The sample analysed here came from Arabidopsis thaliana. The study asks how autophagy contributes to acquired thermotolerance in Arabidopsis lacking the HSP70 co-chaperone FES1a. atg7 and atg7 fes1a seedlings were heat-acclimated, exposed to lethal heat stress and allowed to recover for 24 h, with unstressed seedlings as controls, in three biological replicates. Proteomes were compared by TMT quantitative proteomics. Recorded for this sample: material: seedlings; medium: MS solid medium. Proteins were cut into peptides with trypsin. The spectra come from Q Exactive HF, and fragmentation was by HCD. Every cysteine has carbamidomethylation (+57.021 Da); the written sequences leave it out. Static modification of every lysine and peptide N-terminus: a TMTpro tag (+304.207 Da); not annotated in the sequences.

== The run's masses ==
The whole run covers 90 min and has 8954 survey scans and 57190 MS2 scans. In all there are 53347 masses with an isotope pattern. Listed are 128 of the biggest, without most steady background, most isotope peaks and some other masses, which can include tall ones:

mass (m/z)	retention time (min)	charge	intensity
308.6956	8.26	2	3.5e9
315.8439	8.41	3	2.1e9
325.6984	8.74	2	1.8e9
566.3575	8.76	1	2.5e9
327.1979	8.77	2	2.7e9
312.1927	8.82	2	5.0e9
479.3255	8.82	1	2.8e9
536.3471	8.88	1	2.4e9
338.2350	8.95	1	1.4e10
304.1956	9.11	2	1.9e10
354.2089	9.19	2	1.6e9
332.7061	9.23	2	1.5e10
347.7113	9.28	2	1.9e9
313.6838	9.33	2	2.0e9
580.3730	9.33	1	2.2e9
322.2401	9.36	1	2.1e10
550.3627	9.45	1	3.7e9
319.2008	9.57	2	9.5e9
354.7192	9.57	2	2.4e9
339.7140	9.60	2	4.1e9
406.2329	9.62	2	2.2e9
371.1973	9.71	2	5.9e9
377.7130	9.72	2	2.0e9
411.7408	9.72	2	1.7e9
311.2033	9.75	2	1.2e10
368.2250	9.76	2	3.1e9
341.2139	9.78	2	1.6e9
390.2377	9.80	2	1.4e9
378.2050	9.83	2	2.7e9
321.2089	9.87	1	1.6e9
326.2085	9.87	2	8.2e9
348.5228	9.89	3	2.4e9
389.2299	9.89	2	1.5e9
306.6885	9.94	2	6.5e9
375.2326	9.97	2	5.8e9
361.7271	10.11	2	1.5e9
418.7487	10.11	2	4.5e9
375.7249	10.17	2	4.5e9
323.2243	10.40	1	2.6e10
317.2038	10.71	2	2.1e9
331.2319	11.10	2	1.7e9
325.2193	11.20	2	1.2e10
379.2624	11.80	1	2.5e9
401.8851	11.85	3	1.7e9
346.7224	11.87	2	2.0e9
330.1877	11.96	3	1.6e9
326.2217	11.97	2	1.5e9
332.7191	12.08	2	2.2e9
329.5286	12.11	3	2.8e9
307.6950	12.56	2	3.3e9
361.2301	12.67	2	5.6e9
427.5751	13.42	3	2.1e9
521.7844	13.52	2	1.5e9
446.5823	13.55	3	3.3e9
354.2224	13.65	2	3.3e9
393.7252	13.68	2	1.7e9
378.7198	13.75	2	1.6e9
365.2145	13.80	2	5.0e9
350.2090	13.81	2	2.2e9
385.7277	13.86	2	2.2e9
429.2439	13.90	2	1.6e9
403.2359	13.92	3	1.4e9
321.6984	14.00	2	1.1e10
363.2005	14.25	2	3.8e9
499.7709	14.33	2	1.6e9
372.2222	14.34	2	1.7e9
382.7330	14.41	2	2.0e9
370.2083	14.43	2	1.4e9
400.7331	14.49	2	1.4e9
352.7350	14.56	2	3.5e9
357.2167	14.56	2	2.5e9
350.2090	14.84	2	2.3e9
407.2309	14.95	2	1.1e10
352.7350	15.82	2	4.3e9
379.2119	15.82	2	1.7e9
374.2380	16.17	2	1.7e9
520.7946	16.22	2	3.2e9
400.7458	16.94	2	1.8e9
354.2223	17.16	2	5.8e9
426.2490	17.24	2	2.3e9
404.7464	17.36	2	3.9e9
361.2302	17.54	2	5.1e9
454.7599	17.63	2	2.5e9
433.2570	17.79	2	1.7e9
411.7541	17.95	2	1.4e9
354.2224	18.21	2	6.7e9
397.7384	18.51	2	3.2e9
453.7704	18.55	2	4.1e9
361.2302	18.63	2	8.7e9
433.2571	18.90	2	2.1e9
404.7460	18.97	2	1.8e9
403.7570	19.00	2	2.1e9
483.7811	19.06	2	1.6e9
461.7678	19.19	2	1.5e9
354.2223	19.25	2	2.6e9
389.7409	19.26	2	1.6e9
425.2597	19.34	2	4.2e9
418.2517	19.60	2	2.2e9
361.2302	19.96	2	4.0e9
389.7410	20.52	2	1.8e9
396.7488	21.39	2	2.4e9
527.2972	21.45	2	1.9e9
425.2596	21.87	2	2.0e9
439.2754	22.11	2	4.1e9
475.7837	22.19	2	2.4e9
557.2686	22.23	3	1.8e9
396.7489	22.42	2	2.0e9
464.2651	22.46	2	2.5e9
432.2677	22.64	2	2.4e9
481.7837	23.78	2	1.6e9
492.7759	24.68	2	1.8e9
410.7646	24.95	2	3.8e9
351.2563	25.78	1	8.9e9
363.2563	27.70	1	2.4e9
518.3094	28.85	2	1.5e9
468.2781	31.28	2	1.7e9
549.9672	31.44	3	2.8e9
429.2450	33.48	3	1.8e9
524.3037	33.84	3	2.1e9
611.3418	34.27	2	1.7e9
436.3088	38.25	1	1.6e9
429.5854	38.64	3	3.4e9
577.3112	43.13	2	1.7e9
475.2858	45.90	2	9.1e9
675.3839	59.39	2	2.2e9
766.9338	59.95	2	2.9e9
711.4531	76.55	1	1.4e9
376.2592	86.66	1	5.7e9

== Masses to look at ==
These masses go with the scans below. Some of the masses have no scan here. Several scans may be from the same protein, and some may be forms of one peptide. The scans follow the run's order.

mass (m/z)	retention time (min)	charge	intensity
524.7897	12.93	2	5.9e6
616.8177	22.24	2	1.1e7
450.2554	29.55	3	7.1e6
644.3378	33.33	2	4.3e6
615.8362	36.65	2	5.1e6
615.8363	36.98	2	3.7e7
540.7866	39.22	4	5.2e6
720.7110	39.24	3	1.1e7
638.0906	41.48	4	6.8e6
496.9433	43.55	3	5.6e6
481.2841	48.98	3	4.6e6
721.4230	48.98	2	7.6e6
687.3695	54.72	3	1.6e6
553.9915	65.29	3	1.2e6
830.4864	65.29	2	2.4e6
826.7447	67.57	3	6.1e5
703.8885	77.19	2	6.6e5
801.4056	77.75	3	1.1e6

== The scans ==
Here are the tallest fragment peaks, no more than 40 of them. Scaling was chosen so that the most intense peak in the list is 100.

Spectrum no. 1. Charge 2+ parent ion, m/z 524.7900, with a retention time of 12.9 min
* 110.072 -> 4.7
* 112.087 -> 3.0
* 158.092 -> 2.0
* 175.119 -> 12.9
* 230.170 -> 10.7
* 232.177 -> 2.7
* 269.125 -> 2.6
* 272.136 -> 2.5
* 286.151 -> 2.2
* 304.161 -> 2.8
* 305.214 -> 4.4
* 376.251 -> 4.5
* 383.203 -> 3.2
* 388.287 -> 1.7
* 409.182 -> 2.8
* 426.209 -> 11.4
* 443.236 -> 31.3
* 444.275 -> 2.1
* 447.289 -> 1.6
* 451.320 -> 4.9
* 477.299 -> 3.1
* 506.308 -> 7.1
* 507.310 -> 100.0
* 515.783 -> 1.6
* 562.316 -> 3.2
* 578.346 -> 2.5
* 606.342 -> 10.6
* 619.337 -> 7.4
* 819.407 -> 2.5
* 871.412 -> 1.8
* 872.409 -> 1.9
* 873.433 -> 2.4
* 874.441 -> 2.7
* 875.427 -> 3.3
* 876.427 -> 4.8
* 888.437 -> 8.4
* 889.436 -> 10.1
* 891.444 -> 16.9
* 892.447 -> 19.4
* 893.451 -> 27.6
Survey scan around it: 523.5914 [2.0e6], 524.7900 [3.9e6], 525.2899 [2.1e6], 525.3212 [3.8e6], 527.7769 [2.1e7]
ID: ATEPGNR
How sure: high, 95%
Protein: Metallo-beta-lactamase domain-containing protein (AN1_LOCUS12735, A0A654F6W7)
Ion assignments: 112.087 -> imm. R-NH3; 158.092 -> y1-NH3; 175.119 -> y1; 269.125 -> internal PGN; 272.136 -> y2-NH3; 305.214 -> cleaved tag; 376.251 -> b1; 426.209 -> y4-NH3; 443.236 -> y4; 477.299 -> b2; 515.783 -> p-H2O++; 578.346 -> a3; 606.342 -> b3

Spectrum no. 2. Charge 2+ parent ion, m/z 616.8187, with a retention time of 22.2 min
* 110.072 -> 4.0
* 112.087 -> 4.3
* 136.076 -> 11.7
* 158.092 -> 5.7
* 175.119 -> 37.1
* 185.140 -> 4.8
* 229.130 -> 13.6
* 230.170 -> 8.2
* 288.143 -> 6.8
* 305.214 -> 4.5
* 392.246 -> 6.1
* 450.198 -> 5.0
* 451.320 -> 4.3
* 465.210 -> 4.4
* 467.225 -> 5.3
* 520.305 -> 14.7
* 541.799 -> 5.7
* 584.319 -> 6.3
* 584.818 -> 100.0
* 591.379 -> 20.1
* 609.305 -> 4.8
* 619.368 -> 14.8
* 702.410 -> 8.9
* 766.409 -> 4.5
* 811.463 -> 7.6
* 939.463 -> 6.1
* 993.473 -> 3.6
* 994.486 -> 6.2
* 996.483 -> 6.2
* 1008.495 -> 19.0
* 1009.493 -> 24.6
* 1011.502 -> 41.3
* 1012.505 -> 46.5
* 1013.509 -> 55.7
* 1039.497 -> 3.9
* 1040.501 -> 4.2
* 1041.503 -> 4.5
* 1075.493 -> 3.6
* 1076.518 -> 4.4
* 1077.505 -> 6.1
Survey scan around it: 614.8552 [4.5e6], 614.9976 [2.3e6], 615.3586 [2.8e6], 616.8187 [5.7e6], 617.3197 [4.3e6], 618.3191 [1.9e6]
ID: SQVM[Oxidation]YER
How sure: very high, 98%
Protein: hypothetical protein (AT9943_LOCUS15448, A0A7G2EWV0)
Ion assignments: 112.087 -> imm. R-NH3; 136.076 -> imm. Y; 158.092 -> y1-NH3; 175.119 -> y1; 305.214 -> cleaved tag; 392.246 -> b1; 450.198 -> y3-NH3; 467.225 -> y3; 520.305 -> b2; 584.818 -> p-CH4SO++; 591.379 -> a3; 619.368 -> b3; 702.410 -> b4-CH4SO; 766.409 -> b4; 1040.501 -> b6-H2O; 1041.503 -> b6-H2O iso1

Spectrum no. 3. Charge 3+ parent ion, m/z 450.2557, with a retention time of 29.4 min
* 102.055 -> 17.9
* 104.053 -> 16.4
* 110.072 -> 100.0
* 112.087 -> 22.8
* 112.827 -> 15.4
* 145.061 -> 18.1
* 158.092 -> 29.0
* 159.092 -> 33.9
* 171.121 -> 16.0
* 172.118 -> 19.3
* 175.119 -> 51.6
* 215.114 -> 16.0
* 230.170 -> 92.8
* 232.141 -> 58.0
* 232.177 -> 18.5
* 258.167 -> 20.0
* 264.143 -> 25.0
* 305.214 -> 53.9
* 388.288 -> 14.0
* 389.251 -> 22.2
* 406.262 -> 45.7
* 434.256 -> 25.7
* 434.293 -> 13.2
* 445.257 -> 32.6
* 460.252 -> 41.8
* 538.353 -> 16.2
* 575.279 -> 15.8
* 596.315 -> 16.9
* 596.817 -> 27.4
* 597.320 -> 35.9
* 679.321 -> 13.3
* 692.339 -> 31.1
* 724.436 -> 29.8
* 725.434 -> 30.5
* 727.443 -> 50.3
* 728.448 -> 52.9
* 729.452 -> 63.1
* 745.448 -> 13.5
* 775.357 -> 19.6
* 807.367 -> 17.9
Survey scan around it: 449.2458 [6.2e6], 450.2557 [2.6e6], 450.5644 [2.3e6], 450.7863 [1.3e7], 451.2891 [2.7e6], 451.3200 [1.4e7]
ID: LRAEDVQ[Deamidated]GR
How sure: very high, 99%
Protein: Small ribosomal subunit protein eS1y (RPS3AB, Q42262) (or a close relative)
Ion assignments: 102.055 -> imm. E; 112.087 -> imm. R-NH3; 158.092 -> y1-NH3; 175.119 -> y1; 215.114 -> y2-NH3; 232.141 -> y2; 305.214 -> cleaved tag; 445.257 -> b5++; 460.252 -> y4; 575.279 -> y5; 775.357 -> y7

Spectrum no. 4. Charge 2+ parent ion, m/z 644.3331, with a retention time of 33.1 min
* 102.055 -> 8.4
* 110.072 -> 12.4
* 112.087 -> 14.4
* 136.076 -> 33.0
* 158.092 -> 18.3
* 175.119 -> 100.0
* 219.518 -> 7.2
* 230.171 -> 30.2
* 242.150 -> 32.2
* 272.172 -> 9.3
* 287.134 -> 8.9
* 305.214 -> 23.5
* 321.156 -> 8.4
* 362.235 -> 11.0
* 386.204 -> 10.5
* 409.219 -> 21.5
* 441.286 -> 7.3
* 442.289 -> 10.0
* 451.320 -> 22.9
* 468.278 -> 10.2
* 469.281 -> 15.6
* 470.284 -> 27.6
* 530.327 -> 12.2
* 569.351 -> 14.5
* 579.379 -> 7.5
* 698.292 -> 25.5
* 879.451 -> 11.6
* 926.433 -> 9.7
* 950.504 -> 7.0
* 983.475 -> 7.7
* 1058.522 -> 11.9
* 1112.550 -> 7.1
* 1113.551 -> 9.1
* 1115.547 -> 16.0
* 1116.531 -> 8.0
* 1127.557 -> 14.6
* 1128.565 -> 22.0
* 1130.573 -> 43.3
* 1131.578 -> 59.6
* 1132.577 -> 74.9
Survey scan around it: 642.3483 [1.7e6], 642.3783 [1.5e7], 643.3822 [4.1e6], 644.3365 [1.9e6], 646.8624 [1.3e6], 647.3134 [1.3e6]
ID: GPAYGEAYR
How sure: high, 90%
Protein: Fe2OG dioxygenase domain-containing protein (At5g51880, A0A178UU40)
Ion assignments: 102.055 -> imm. E; 112.087 -> imm. R-NH3; 136.076 -> imm. Y; 158.092 -> y1-NH3; 175.119 -> y1; 305.214 -> cleaved tag; 321.156 -> y2-NH3; 362.235 -> b1; 409.219 -> y3; 530.327 -> b3; 879.451 -> b6; 926.433 -> y8; 1113.551 -> b8

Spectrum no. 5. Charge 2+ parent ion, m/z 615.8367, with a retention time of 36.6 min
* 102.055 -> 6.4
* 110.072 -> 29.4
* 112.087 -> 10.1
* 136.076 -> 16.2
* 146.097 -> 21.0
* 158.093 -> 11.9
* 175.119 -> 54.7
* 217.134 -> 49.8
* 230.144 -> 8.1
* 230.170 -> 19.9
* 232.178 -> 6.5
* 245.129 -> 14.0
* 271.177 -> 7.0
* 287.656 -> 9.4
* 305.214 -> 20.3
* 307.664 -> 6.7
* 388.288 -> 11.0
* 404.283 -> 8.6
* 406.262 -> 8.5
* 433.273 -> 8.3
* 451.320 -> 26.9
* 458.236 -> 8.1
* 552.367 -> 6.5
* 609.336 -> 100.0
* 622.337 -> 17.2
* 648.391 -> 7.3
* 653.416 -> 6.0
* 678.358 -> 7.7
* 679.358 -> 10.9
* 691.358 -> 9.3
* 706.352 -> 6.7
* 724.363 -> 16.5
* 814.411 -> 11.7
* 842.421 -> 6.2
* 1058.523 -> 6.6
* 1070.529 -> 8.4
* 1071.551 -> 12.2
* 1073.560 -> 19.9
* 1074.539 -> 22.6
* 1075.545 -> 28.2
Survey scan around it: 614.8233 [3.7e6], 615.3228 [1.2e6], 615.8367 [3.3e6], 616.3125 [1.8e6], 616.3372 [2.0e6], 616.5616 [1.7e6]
ID: TTDGYTLR
How sure: very high, 99%
Protein: Small ribosomal subunit protein eS1y (RPS3AB, Q42262)
Ion assignments: 112.087 -> imm. R-NH3; 136.076 -> imm. Y; 158.093 -> y1-NH3; 175.119 -> y1; 271.177 -> y2-NH3; 305.214 -> cleaved tag; 406.262 -> b1; 609.336 -> y5; 622.337 -> b3; 679.358 -> b4; 706.352 -> y6-H2O; 724.363 -> y6; 842.421 -> b5

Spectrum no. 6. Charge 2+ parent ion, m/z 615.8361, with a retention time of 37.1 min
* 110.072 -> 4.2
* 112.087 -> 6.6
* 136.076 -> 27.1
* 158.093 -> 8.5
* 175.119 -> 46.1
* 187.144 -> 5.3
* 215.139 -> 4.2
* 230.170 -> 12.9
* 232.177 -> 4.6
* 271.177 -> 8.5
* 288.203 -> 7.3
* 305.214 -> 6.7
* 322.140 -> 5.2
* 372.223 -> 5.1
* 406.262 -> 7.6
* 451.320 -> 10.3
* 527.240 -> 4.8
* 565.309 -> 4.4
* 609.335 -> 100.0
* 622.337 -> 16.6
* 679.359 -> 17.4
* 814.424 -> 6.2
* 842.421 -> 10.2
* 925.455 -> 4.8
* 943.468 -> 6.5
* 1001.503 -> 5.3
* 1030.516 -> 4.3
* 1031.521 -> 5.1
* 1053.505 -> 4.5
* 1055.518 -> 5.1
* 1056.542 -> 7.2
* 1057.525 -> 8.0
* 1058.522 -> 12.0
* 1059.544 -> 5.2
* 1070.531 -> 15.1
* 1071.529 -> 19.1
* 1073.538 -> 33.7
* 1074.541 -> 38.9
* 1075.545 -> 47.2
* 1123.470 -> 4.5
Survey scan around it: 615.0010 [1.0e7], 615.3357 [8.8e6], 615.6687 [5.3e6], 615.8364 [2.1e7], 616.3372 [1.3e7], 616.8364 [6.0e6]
The same precursor as scan 5. The peaks in common include that scan's b1, b3, b4, b5, y1 and y5.
ID: TTDGYTLR
How sure: very high, 99%
Protein: Small ribosomal subunit protein eS1y (RPS3AB, Q42262)
Ion assignments: 112.087 -> imm. R-NH3; 136.076 -> imm. Y; 158.093 -> y1-NH3; 175.119 -> y1; 187.144 -> internal TL-CO; 215.139 -> internal TL; 271.177 -> y2-NH3; 288.203 -> y2; 305.214 -> cleaved tag; 322.140 -> internal GYT; 372.223 -> y3-NH3; 406.262 -> b1; 609.335 -> y5; 622.337 -> b3; 679.359 -> b4; 814.424 -> a5; 842.421 -> b5; 925.455 -> b6-H2O; 943.468 -> b6

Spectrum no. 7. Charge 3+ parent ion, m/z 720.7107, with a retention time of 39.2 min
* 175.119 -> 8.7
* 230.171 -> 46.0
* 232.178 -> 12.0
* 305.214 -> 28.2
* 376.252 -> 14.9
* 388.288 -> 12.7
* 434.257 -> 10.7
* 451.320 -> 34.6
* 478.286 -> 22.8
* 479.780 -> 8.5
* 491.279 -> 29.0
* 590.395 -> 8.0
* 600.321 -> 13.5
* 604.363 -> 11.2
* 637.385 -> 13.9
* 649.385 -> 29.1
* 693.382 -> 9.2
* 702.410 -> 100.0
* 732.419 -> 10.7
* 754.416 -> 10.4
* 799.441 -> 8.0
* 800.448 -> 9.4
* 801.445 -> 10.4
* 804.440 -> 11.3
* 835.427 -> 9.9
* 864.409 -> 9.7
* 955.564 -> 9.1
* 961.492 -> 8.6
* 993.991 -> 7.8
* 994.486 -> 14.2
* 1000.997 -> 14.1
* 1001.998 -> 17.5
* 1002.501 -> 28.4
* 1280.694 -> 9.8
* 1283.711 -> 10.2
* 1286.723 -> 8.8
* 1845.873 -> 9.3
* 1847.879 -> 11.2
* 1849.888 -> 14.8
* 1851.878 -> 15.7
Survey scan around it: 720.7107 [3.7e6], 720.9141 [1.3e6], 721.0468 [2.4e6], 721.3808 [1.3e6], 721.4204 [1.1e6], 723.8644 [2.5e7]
ID: ADLQNDEDNAYRK
How sure: very high, 99%
Protein: Small ribosomal subunit protein eS1y (RPS3AB, Q42262)
Ion assignments: 305.214 -> cleaved tag; 376.252 -> b1; 451.320 -> y1; 478.286 -> y5++; 491.279 -> b2; 590.395 -> y2-NH3; 600.321 -> y7++; 604.363 -> b3; 732.419 -> b4; 835.427 -> y11++; 955.564 -> y5; 961.492 -> b6

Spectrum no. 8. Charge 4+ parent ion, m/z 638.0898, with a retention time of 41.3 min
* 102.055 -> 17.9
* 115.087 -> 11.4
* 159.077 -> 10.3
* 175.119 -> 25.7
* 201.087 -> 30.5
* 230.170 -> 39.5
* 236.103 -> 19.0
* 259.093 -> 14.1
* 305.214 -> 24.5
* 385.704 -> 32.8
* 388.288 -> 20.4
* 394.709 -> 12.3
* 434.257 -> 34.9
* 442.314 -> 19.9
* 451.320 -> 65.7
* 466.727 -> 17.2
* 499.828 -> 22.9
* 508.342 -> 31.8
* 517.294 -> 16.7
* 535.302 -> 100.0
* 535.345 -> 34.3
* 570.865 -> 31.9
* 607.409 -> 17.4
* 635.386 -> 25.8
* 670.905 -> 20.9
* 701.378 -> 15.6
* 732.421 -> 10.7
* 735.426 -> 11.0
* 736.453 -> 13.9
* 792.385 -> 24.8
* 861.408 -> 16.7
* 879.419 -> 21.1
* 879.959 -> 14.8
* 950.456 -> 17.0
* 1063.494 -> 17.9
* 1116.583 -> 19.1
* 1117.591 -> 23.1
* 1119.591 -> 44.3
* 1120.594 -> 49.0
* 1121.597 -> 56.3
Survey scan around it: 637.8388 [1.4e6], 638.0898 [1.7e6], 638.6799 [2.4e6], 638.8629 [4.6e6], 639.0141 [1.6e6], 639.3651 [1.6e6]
ID: ETPCSAEEAEAADKK at M+1
How sure: very high, 99%
Protein: Galactolipid galactosyltransferase SFR2, chloroplastic (SFR2, Q93Y07)
Ion assignments: 102.055 -> imm. E; 159.077 -> internal SA; 201.087 -> internal AE; 259.093 -> internal EE; 305.214 -> cleaved tag; 434.257 -> b1; 442.314 -> y2++; 451.320 -> y1; 499.828 -> y3++; 517.294 -> b2-H2O; 535.302 -> b2; 535.345 -> y4++; 570.865 -> y5++; 635.386 -> y6++; 670.905 -> y7++; 735.426 -> y8++; 792.385 -> b4; 861.408 -> b5-H2O; 879.419 -> b5; 950.456 -> b6

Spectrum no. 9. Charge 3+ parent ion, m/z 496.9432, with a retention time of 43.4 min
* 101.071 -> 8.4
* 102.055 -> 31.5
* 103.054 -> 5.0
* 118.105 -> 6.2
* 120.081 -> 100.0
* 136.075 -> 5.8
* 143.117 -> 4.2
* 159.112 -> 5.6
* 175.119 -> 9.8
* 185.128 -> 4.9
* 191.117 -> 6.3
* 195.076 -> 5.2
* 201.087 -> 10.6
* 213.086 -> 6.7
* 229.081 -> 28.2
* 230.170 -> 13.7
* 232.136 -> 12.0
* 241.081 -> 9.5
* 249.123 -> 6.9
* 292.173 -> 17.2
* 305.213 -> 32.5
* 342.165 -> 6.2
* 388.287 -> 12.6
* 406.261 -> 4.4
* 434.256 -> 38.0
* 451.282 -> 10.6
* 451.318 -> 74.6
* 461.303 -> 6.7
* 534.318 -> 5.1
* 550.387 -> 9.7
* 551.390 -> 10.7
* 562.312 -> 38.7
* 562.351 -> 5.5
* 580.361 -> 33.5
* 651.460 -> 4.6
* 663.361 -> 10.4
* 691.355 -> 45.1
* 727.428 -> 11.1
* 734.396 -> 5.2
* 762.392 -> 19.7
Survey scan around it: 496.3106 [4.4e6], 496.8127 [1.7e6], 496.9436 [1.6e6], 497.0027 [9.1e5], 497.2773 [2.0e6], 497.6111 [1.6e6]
ID: EQEAFEK
How sure: very high, 99%
Protein: NADH dehydrogenase [ubiquinone] 1 alpha subcomplex subunit 8-A (At3g06310, Q9SQT4) (or a close relative)
Ion assignments: 101.071 -> imm. Q; 102.055 -> imm. E; 120.081 -> imm. F; 201.087 -> internal EA; 305.213 -> cleaved tag; 406.261 -> a1; 434.256 -> b1; 451.318 -> y1; 534.318 -> a2; 562.312 -> b2; 562.351 -> y2-H2O; 580.361 -> y2; 663.361 -> a3; 691.355 -> b3; 727.428 -> y3; 734.396 -> a4; 762.392 -> b4

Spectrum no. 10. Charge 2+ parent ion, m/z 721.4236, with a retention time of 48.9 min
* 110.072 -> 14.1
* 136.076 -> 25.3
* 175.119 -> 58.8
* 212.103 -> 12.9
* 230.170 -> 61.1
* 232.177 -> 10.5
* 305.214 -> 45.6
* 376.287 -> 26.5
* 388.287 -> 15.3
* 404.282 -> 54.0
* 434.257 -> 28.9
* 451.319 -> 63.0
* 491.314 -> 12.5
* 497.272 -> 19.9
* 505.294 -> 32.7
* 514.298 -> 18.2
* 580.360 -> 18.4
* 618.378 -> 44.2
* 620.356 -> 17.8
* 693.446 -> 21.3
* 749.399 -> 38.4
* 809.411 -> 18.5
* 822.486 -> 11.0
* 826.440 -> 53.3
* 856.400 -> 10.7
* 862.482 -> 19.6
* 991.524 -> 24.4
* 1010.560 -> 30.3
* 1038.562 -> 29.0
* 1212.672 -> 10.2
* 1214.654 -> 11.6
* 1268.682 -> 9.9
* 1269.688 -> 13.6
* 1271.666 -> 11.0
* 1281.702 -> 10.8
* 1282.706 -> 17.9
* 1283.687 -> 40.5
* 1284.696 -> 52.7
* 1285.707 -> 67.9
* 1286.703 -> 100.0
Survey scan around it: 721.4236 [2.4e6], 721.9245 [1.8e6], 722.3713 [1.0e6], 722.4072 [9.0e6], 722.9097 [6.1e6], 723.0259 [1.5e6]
ID: VSEELEK
How sure: very high, 99%
Protein: Metallo-beta-lactamase domain-containing protein (AN1_LOCUS12735, A0A654F6W7)
Ion assignments: 305.214 -> cleaved tag; 376.287 -> a1; 404.282 -> b1; 451.319 -> y1; 491.314 -> b2; 580.360 -> y2; 620.356 -> b3; 693.446 -> y3; 749.399 -> b4; 822.486 -> y4; 862.482 -> b5; 991.524 -> b6; 1038.562 -> y6
Probably co-isolated: EAIPNTPLER (2+), giving 175.119 -> y1; 505.294 -> b2; 514.298 -> y4; 618.378 -> b3; 826.440 -> y7; 1010.560 -> y9

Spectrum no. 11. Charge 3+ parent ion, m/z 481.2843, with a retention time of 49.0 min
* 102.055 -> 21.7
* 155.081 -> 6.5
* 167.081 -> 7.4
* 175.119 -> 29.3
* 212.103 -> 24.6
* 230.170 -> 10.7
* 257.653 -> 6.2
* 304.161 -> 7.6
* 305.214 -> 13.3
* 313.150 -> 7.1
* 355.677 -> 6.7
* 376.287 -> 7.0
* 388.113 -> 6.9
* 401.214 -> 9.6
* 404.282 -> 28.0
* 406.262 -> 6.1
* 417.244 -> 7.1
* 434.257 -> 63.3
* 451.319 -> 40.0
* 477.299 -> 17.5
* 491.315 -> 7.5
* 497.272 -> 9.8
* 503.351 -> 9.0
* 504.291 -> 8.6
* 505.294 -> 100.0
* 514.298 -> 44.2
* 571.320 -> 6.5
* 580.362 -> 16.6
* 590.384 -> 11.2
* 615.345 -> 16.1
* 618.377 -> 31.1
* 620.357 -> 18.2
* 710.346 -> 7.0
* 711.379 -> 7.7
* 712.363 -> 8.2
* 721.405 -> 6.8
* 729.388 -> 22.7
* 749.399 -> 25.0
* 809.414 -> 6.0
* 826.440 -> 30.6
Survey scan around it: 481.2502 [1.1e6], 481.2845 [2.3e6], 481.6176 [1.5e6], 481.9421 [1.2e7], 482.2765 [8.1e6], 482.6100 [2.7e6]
Same neutral mass as scan 10, at another charge and at about the same time. Recurring here: that scan's b1, b2, b3, b4, y1 and y2.
ID: VSEELEK
How sure: very high, 99%
Protein: Metallo-beta-lactamase domain-containing protein (AN1_LOCUS12735, A0A654F6W7)
Ion assignments: 102.055 -> imm. E; 305.214 -> cleaved tag; 376.287 -> a1; 404.282 -> b1; 451.319 -> y1; 491.315 -> b2; 580.362 -> y2; 620.357 -> b3; 721.405 -> a4; 749.399 -> b4
Probably co-isolated: EAIPNTPLER (3+), giving 175.119 -> y1; 304.161 -> y2; 417.244 -> y3; 505.294 -> b2; 514.298 -> y4; 615.345 -> y5; 618.377 -> b3; 729.388 -> y6; 826.440 -> y7

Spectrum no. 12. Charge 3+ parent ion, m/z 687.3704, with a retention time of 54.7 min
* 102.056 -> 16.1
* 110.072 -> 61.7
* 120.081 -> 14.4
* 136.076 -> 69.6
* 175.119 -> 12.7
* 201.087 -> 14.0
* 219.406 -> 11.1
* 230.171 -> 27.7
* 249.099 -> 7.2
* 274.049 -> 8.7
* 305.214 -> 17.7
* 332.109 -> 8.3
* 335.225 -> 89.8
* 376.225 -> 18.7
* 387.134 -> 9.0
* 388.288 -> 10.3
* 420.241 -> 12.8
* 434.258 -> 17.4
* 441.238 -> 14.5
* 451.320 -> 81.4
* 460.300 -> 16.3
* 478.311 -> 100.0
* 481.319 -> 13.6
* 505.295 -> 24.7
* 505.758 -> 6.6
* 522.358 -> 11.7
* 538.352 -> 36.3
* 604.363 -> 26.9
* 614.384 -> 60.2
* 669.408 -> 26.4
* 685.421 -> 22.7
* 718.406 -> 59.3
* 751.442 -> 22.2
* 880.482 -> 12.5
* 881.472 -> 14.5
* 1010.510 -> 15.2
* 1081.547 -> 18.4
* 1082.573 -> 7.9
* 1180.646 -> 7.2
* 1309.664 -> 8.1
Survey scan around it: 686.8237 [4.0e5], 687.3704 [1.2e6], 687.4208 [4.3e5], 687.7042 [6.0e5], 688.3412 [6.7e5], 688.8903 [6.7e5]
ID: EAVNYEAVEHYK
How sure: very high, 99%
Protein: Galactolipid galactosyltransferase SFR2, chloroplastic (SFR2, Q93Y07)
Ion assignments: 102.056 -> imm. E; 110.072 -> imm. H; 136.076 -> imm. Y; 201.087 -> internal EA; 305.214 -> cleaved tag; 376.225 -> y3++; 434.258 -> b1; 451.320 -> y1; 505.295 -> b2; 604.363 -> b3; 614.384 -> y2; 718.406 -> b4; 751.442 -> y3; 880.482 -> y4; 881.472 -> b5; 1010.510 -> b6; 1081.547 -> b7; 1309.664 -> b9

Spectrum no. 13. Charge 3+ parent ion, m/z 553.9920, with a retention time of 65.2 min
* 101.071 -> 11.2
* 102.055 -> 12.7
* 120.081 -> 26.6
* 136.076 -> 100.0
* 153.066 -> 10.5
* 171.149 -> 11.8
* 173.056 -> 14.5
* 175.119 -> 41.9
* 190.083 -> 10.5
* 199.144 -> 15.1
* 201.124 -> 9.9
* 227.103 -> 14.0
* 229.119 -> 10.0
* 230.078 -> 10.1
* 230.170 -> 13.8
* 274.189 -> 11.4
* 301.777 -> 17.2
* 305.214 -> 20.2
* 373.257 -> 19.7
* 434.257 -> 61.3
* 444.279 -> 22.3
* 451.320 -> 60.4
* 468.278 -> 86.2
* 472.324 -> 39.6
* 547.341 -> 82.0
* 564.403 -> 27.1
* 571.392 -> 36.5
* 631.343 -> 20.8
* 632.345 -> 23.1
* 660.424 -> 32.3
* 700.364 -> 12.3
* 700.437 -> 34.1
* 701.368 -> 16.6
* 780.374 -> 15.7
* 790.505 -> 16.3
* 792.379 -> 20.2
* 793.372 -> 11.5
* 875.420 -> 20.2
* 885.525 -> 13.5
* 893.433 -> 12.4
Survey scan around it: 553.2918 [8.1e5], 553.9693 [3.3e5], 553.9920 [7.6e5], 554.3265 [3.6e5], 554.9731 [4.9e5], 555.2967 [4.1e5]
ID: ELLN[Deamidated]GQEVVVVR
How sure: high, 95%
Protein: hypothetical protein (AT9943_LOCUS15448, A0A7G2EWV0)
Ion assignments: 101.071 -> imm. Q; 102.055 -> imm. E; 175.119 -> y1; 274.189 -> y2; 305.214 -> cleaved tag; 373.257 -> y3; 434.257 -> b1; 472.324 -> y4; 547.341 -> b2; 571.392 -> y5; 660.424 -> b3; 700.437 -> y6

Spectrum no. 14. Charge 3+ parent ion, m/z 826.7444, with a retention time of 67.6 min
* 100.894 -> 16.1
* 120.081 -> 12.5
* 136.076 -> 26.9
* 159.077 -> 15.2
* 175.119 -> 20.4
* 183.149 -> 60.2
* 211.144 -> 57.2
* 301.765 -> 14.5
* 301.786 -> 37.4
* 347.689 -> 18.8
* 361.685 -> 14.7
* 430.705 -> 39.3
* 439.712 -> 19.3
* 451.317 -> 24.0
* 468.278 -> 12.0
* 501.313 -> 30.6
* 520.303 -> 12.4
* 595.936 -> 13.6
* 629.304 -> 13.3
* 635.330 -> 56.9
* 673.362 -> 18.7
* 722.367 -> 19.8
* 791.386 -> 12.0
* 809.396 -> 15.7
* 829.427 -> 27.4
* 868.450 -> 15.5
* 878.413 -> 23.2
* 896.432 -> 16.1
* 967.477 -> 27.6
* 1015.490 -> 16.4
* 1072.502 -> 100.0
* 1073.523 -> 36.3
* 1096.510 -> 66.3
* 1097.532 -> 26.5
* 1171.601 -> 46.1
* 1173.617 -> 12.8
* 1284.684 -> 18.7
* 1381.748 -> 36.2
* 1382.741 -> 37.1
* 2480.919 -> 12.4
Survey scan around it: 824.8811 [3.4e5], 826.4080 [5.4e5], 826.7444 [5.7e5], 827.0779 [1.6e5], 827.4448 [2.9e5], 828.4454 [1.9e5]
ID: TNDSSSAEPLVGGETVFYGSR at M+1
How sure: very high, 99%
Protein: Fe2OG dioxygenase domain-containing protein (At5g51880, A0A178UU40)
Ion assignments: 120.081 -> imm. F; 136.076 -> imm. Y; 159.077 -> internal SA; 175.119 -> y1; 183.149 -> internal PL-CO; 211.144 -> internal PL; 520.303 -> b2; 629.304 -> y5; 635.330 -> b3; 722.367 -> b4; 791.386 -> y15++; 809.396 -> b5; 829.427 -> y7; 878.413 -> b6-H2O; 896.432 -> b6; 967.477 -> b7; 1015.490 -> y9; 1072.502 -> y10; 1096.510 -> b8; 1284.684 -> y12

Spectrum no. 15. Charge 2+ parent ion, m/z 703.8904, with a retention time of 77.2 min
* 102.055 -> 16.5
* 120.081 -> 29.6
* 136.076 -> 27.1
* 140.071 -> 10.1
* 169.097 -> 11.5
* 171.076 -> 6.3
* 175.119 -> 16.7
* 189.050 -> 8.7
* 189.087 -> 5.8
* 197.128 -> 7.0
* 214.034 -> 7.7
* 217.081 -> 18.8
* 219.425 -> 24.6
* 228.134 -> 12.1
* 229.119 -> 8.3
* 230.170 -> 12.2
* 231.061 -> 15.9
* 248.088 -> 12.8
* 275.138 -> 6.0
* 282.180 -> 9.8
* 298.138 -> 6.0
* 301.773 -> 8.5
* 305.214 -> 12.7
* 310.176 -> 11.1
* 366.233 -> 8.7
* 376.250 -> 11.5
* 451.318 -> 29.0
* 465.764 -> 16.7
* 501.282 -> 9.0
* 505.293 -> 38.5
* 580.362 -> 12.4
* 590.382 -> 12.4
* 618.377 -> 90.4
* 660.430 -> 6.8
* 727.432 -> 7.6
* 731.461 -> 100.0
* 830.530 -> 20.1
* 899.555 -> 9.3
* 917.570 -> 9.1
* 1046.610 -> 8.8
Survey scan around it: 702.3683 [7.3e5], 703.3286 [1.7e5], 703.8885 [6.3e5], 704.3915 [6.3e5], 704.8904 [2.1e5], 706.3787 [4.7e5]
ID: AELLVSELND
How sure: very high, 99%
Protein: hypothetical protein (AT9943_LOCUS15448, A0A7G2EWV0)
Ion assignments: 102.055 -> imm. E; 189.087 -> internal SE-CO; 217.081 -> internal SE; 228.134 -> internal LN; 231.061 -> y2-NH3; 248.088 -> y2; 305.214 -> cleaved tag; 376.250 -> b1; 505.293 -> b2; 590.382 -> a3; 618.377 -> b3; 731.461 -> b4; 830.530 -> b5; 899.555 -> b6-H2O; 917.570 -> b6; 1046.610 -> b7

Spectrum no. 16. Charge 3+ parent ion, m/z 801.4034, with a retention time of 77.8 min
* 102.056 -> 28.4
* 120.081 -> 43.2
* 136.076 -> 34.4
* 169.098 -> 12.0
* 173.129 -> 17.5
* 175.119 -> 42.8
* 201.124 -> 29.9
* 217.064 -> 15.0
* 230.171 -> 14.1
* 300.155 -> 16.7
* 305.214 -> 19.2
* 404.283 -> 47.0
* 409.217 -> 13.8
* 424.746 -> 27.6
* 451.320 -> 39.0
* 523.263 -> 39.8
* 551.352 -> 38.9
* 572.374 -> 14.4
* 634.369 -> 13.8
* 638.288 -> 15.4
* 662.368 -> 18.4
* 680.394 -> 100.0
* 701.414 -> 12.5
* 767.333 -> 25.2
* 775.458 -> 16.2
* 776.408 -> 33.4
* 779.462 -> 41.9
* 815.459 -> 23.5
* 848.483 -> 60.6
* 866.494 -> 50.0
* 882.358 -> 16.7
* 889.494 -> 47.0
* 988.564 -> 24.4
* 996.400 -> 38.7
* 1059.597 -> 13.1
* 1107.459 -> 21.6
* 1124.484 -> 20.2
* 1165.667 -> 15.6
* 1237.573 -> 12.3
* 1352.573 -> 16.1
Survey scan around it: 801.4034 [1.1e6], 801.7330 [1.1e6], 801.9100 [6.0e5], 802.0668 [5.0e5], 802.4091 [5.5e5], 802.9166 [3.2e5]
ID: VFEVSLADLQNDEDNAYR
How sure: high, 90%
Protein: Small ribosomal subunit protein eS1y (RPS3AB, Q42262)
Ion assignments: 102.056 -> imm. E; 120.081 -> imm. F; 136.076 -> imm. Y; 173.129 -> internal SL-CO; 175.119 -> y1; 201.124 -> internal SL; 300.155 -> internal LAD; 305.214 -> cleaved tag; 404.283 -> b1; 409.217 -> y3; 523.263 -> y4; 551.352 -> b2; 638.288 -> y5; 680.394 -> b3; 767.333 -> y6; 779.462 -> b4; 848.483 -> b5-H2O; 866.494 -> b5; 882.358 -> y7; 996.400 -> y8; 1352.573 -> y11

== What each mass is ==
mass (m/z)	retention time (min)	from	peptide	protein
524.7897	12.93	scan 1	ATEPGNR	Metallo-beta-lactamase domain-containing protein (A0A654F6W7)
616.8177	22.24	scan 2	SQVM[Oxidation]YER	hypothetical protein (A0A7G2EWV0)
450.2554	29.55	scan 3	LRAEDVQ[Deamidated]GR	RPS3AB (or a close relative)
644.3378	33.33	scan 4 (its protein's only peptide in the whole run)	GPAYGEAYR	Fe2OG dioxygenase domain-containing protein (A0A178UU40) (rests on one peptide)
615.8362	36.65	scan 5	TTDGYTLR	RPS3AB
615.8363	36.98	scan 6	TTDGYTLR	RPS3AB
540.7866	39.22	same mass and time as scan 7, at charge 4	ADLQNDEDNAYRK	RPS3AB
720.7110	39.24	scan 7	ADLQNDEDNAYRK	RPS3AB
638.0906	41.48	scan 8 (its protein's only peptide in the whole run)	ETPCSAEEAEAADKK at M+1	SFR2 (rests on one peptide)
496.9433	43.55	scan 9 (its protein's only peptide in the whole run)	EQEAFEK	At3g06310 (or a close relative) (rests on one peptide)
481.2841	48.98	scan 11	VSEELEK	Metallo-beta-lactamase domain-containing protein (A0A654F6W7)
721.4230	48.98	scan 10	VSEELEK	Metallo-beta-lactamase domain-containing protein (A0A654F6W7)
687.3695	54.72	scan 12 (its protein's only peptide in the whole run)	EAVNYEAVEHYK	SFR2 (rests on one peptide)
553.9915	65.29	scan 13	ELLN[Deamidated]GQEVVVVR	hypothetical protein (A0A7G2EWV0)
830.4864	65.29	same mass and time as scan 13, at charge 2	ELLN[Deamidated]GQEVVVVR	hypothetical protein (A0A7G2EWV0)
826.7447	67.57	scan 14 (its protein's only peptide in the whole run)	TNDSSSAEPLVGGETVFYGSR at M+1	Fe2OG dioxygenase domain-containing protein (A0A178UU40) (rests on one peptide)
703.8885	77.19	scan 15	AELLVSELND	hypothetical protein (A0A7G2EWV0)
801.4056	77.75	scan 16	VFEVSLADLQNDEDNAYR	RPS3AB

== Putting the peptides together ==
- Scans 1, 10 and 11: 2 peptides of Metallo-beta-lactamase domain-containing protein (AN1_LOCUS12735, A0A654F6W7). These scans cover residues 110-116 and 333-339 of its 361 residues.
- Scans 2, 13 and 15: 3 peptides of hypothetical protein (AT9943_LOCUS15448, A0A7G2EWV0). These scans cover residues 53-62, 277-288 and 403-409 of its 440 residues.
- Scans 3, 5, 6, 7 and 16: 4 peptides of Small ribosomal subunit protein eS1y (RPS3AB, Q42262). These scans cover residues 65-83, 86-94 and 129-136 of its 262 residues. 1 of the peptides could also come from a close relative.
- Scans 4 and 14: 2 peptides of Fe2OG dioxygenase domain-containing protein (At5g51880, A0A178UU40). These scans cover residues 83-91 and 184-204 of its 250 residues.
- Scans 8 and 12: 2 peptides of Galactolipid galactosyltransferase SFR2, chloroplastic (SFR2, Q93Y07). These scans cover residues 86-100 and 192-203 of its 622 residues.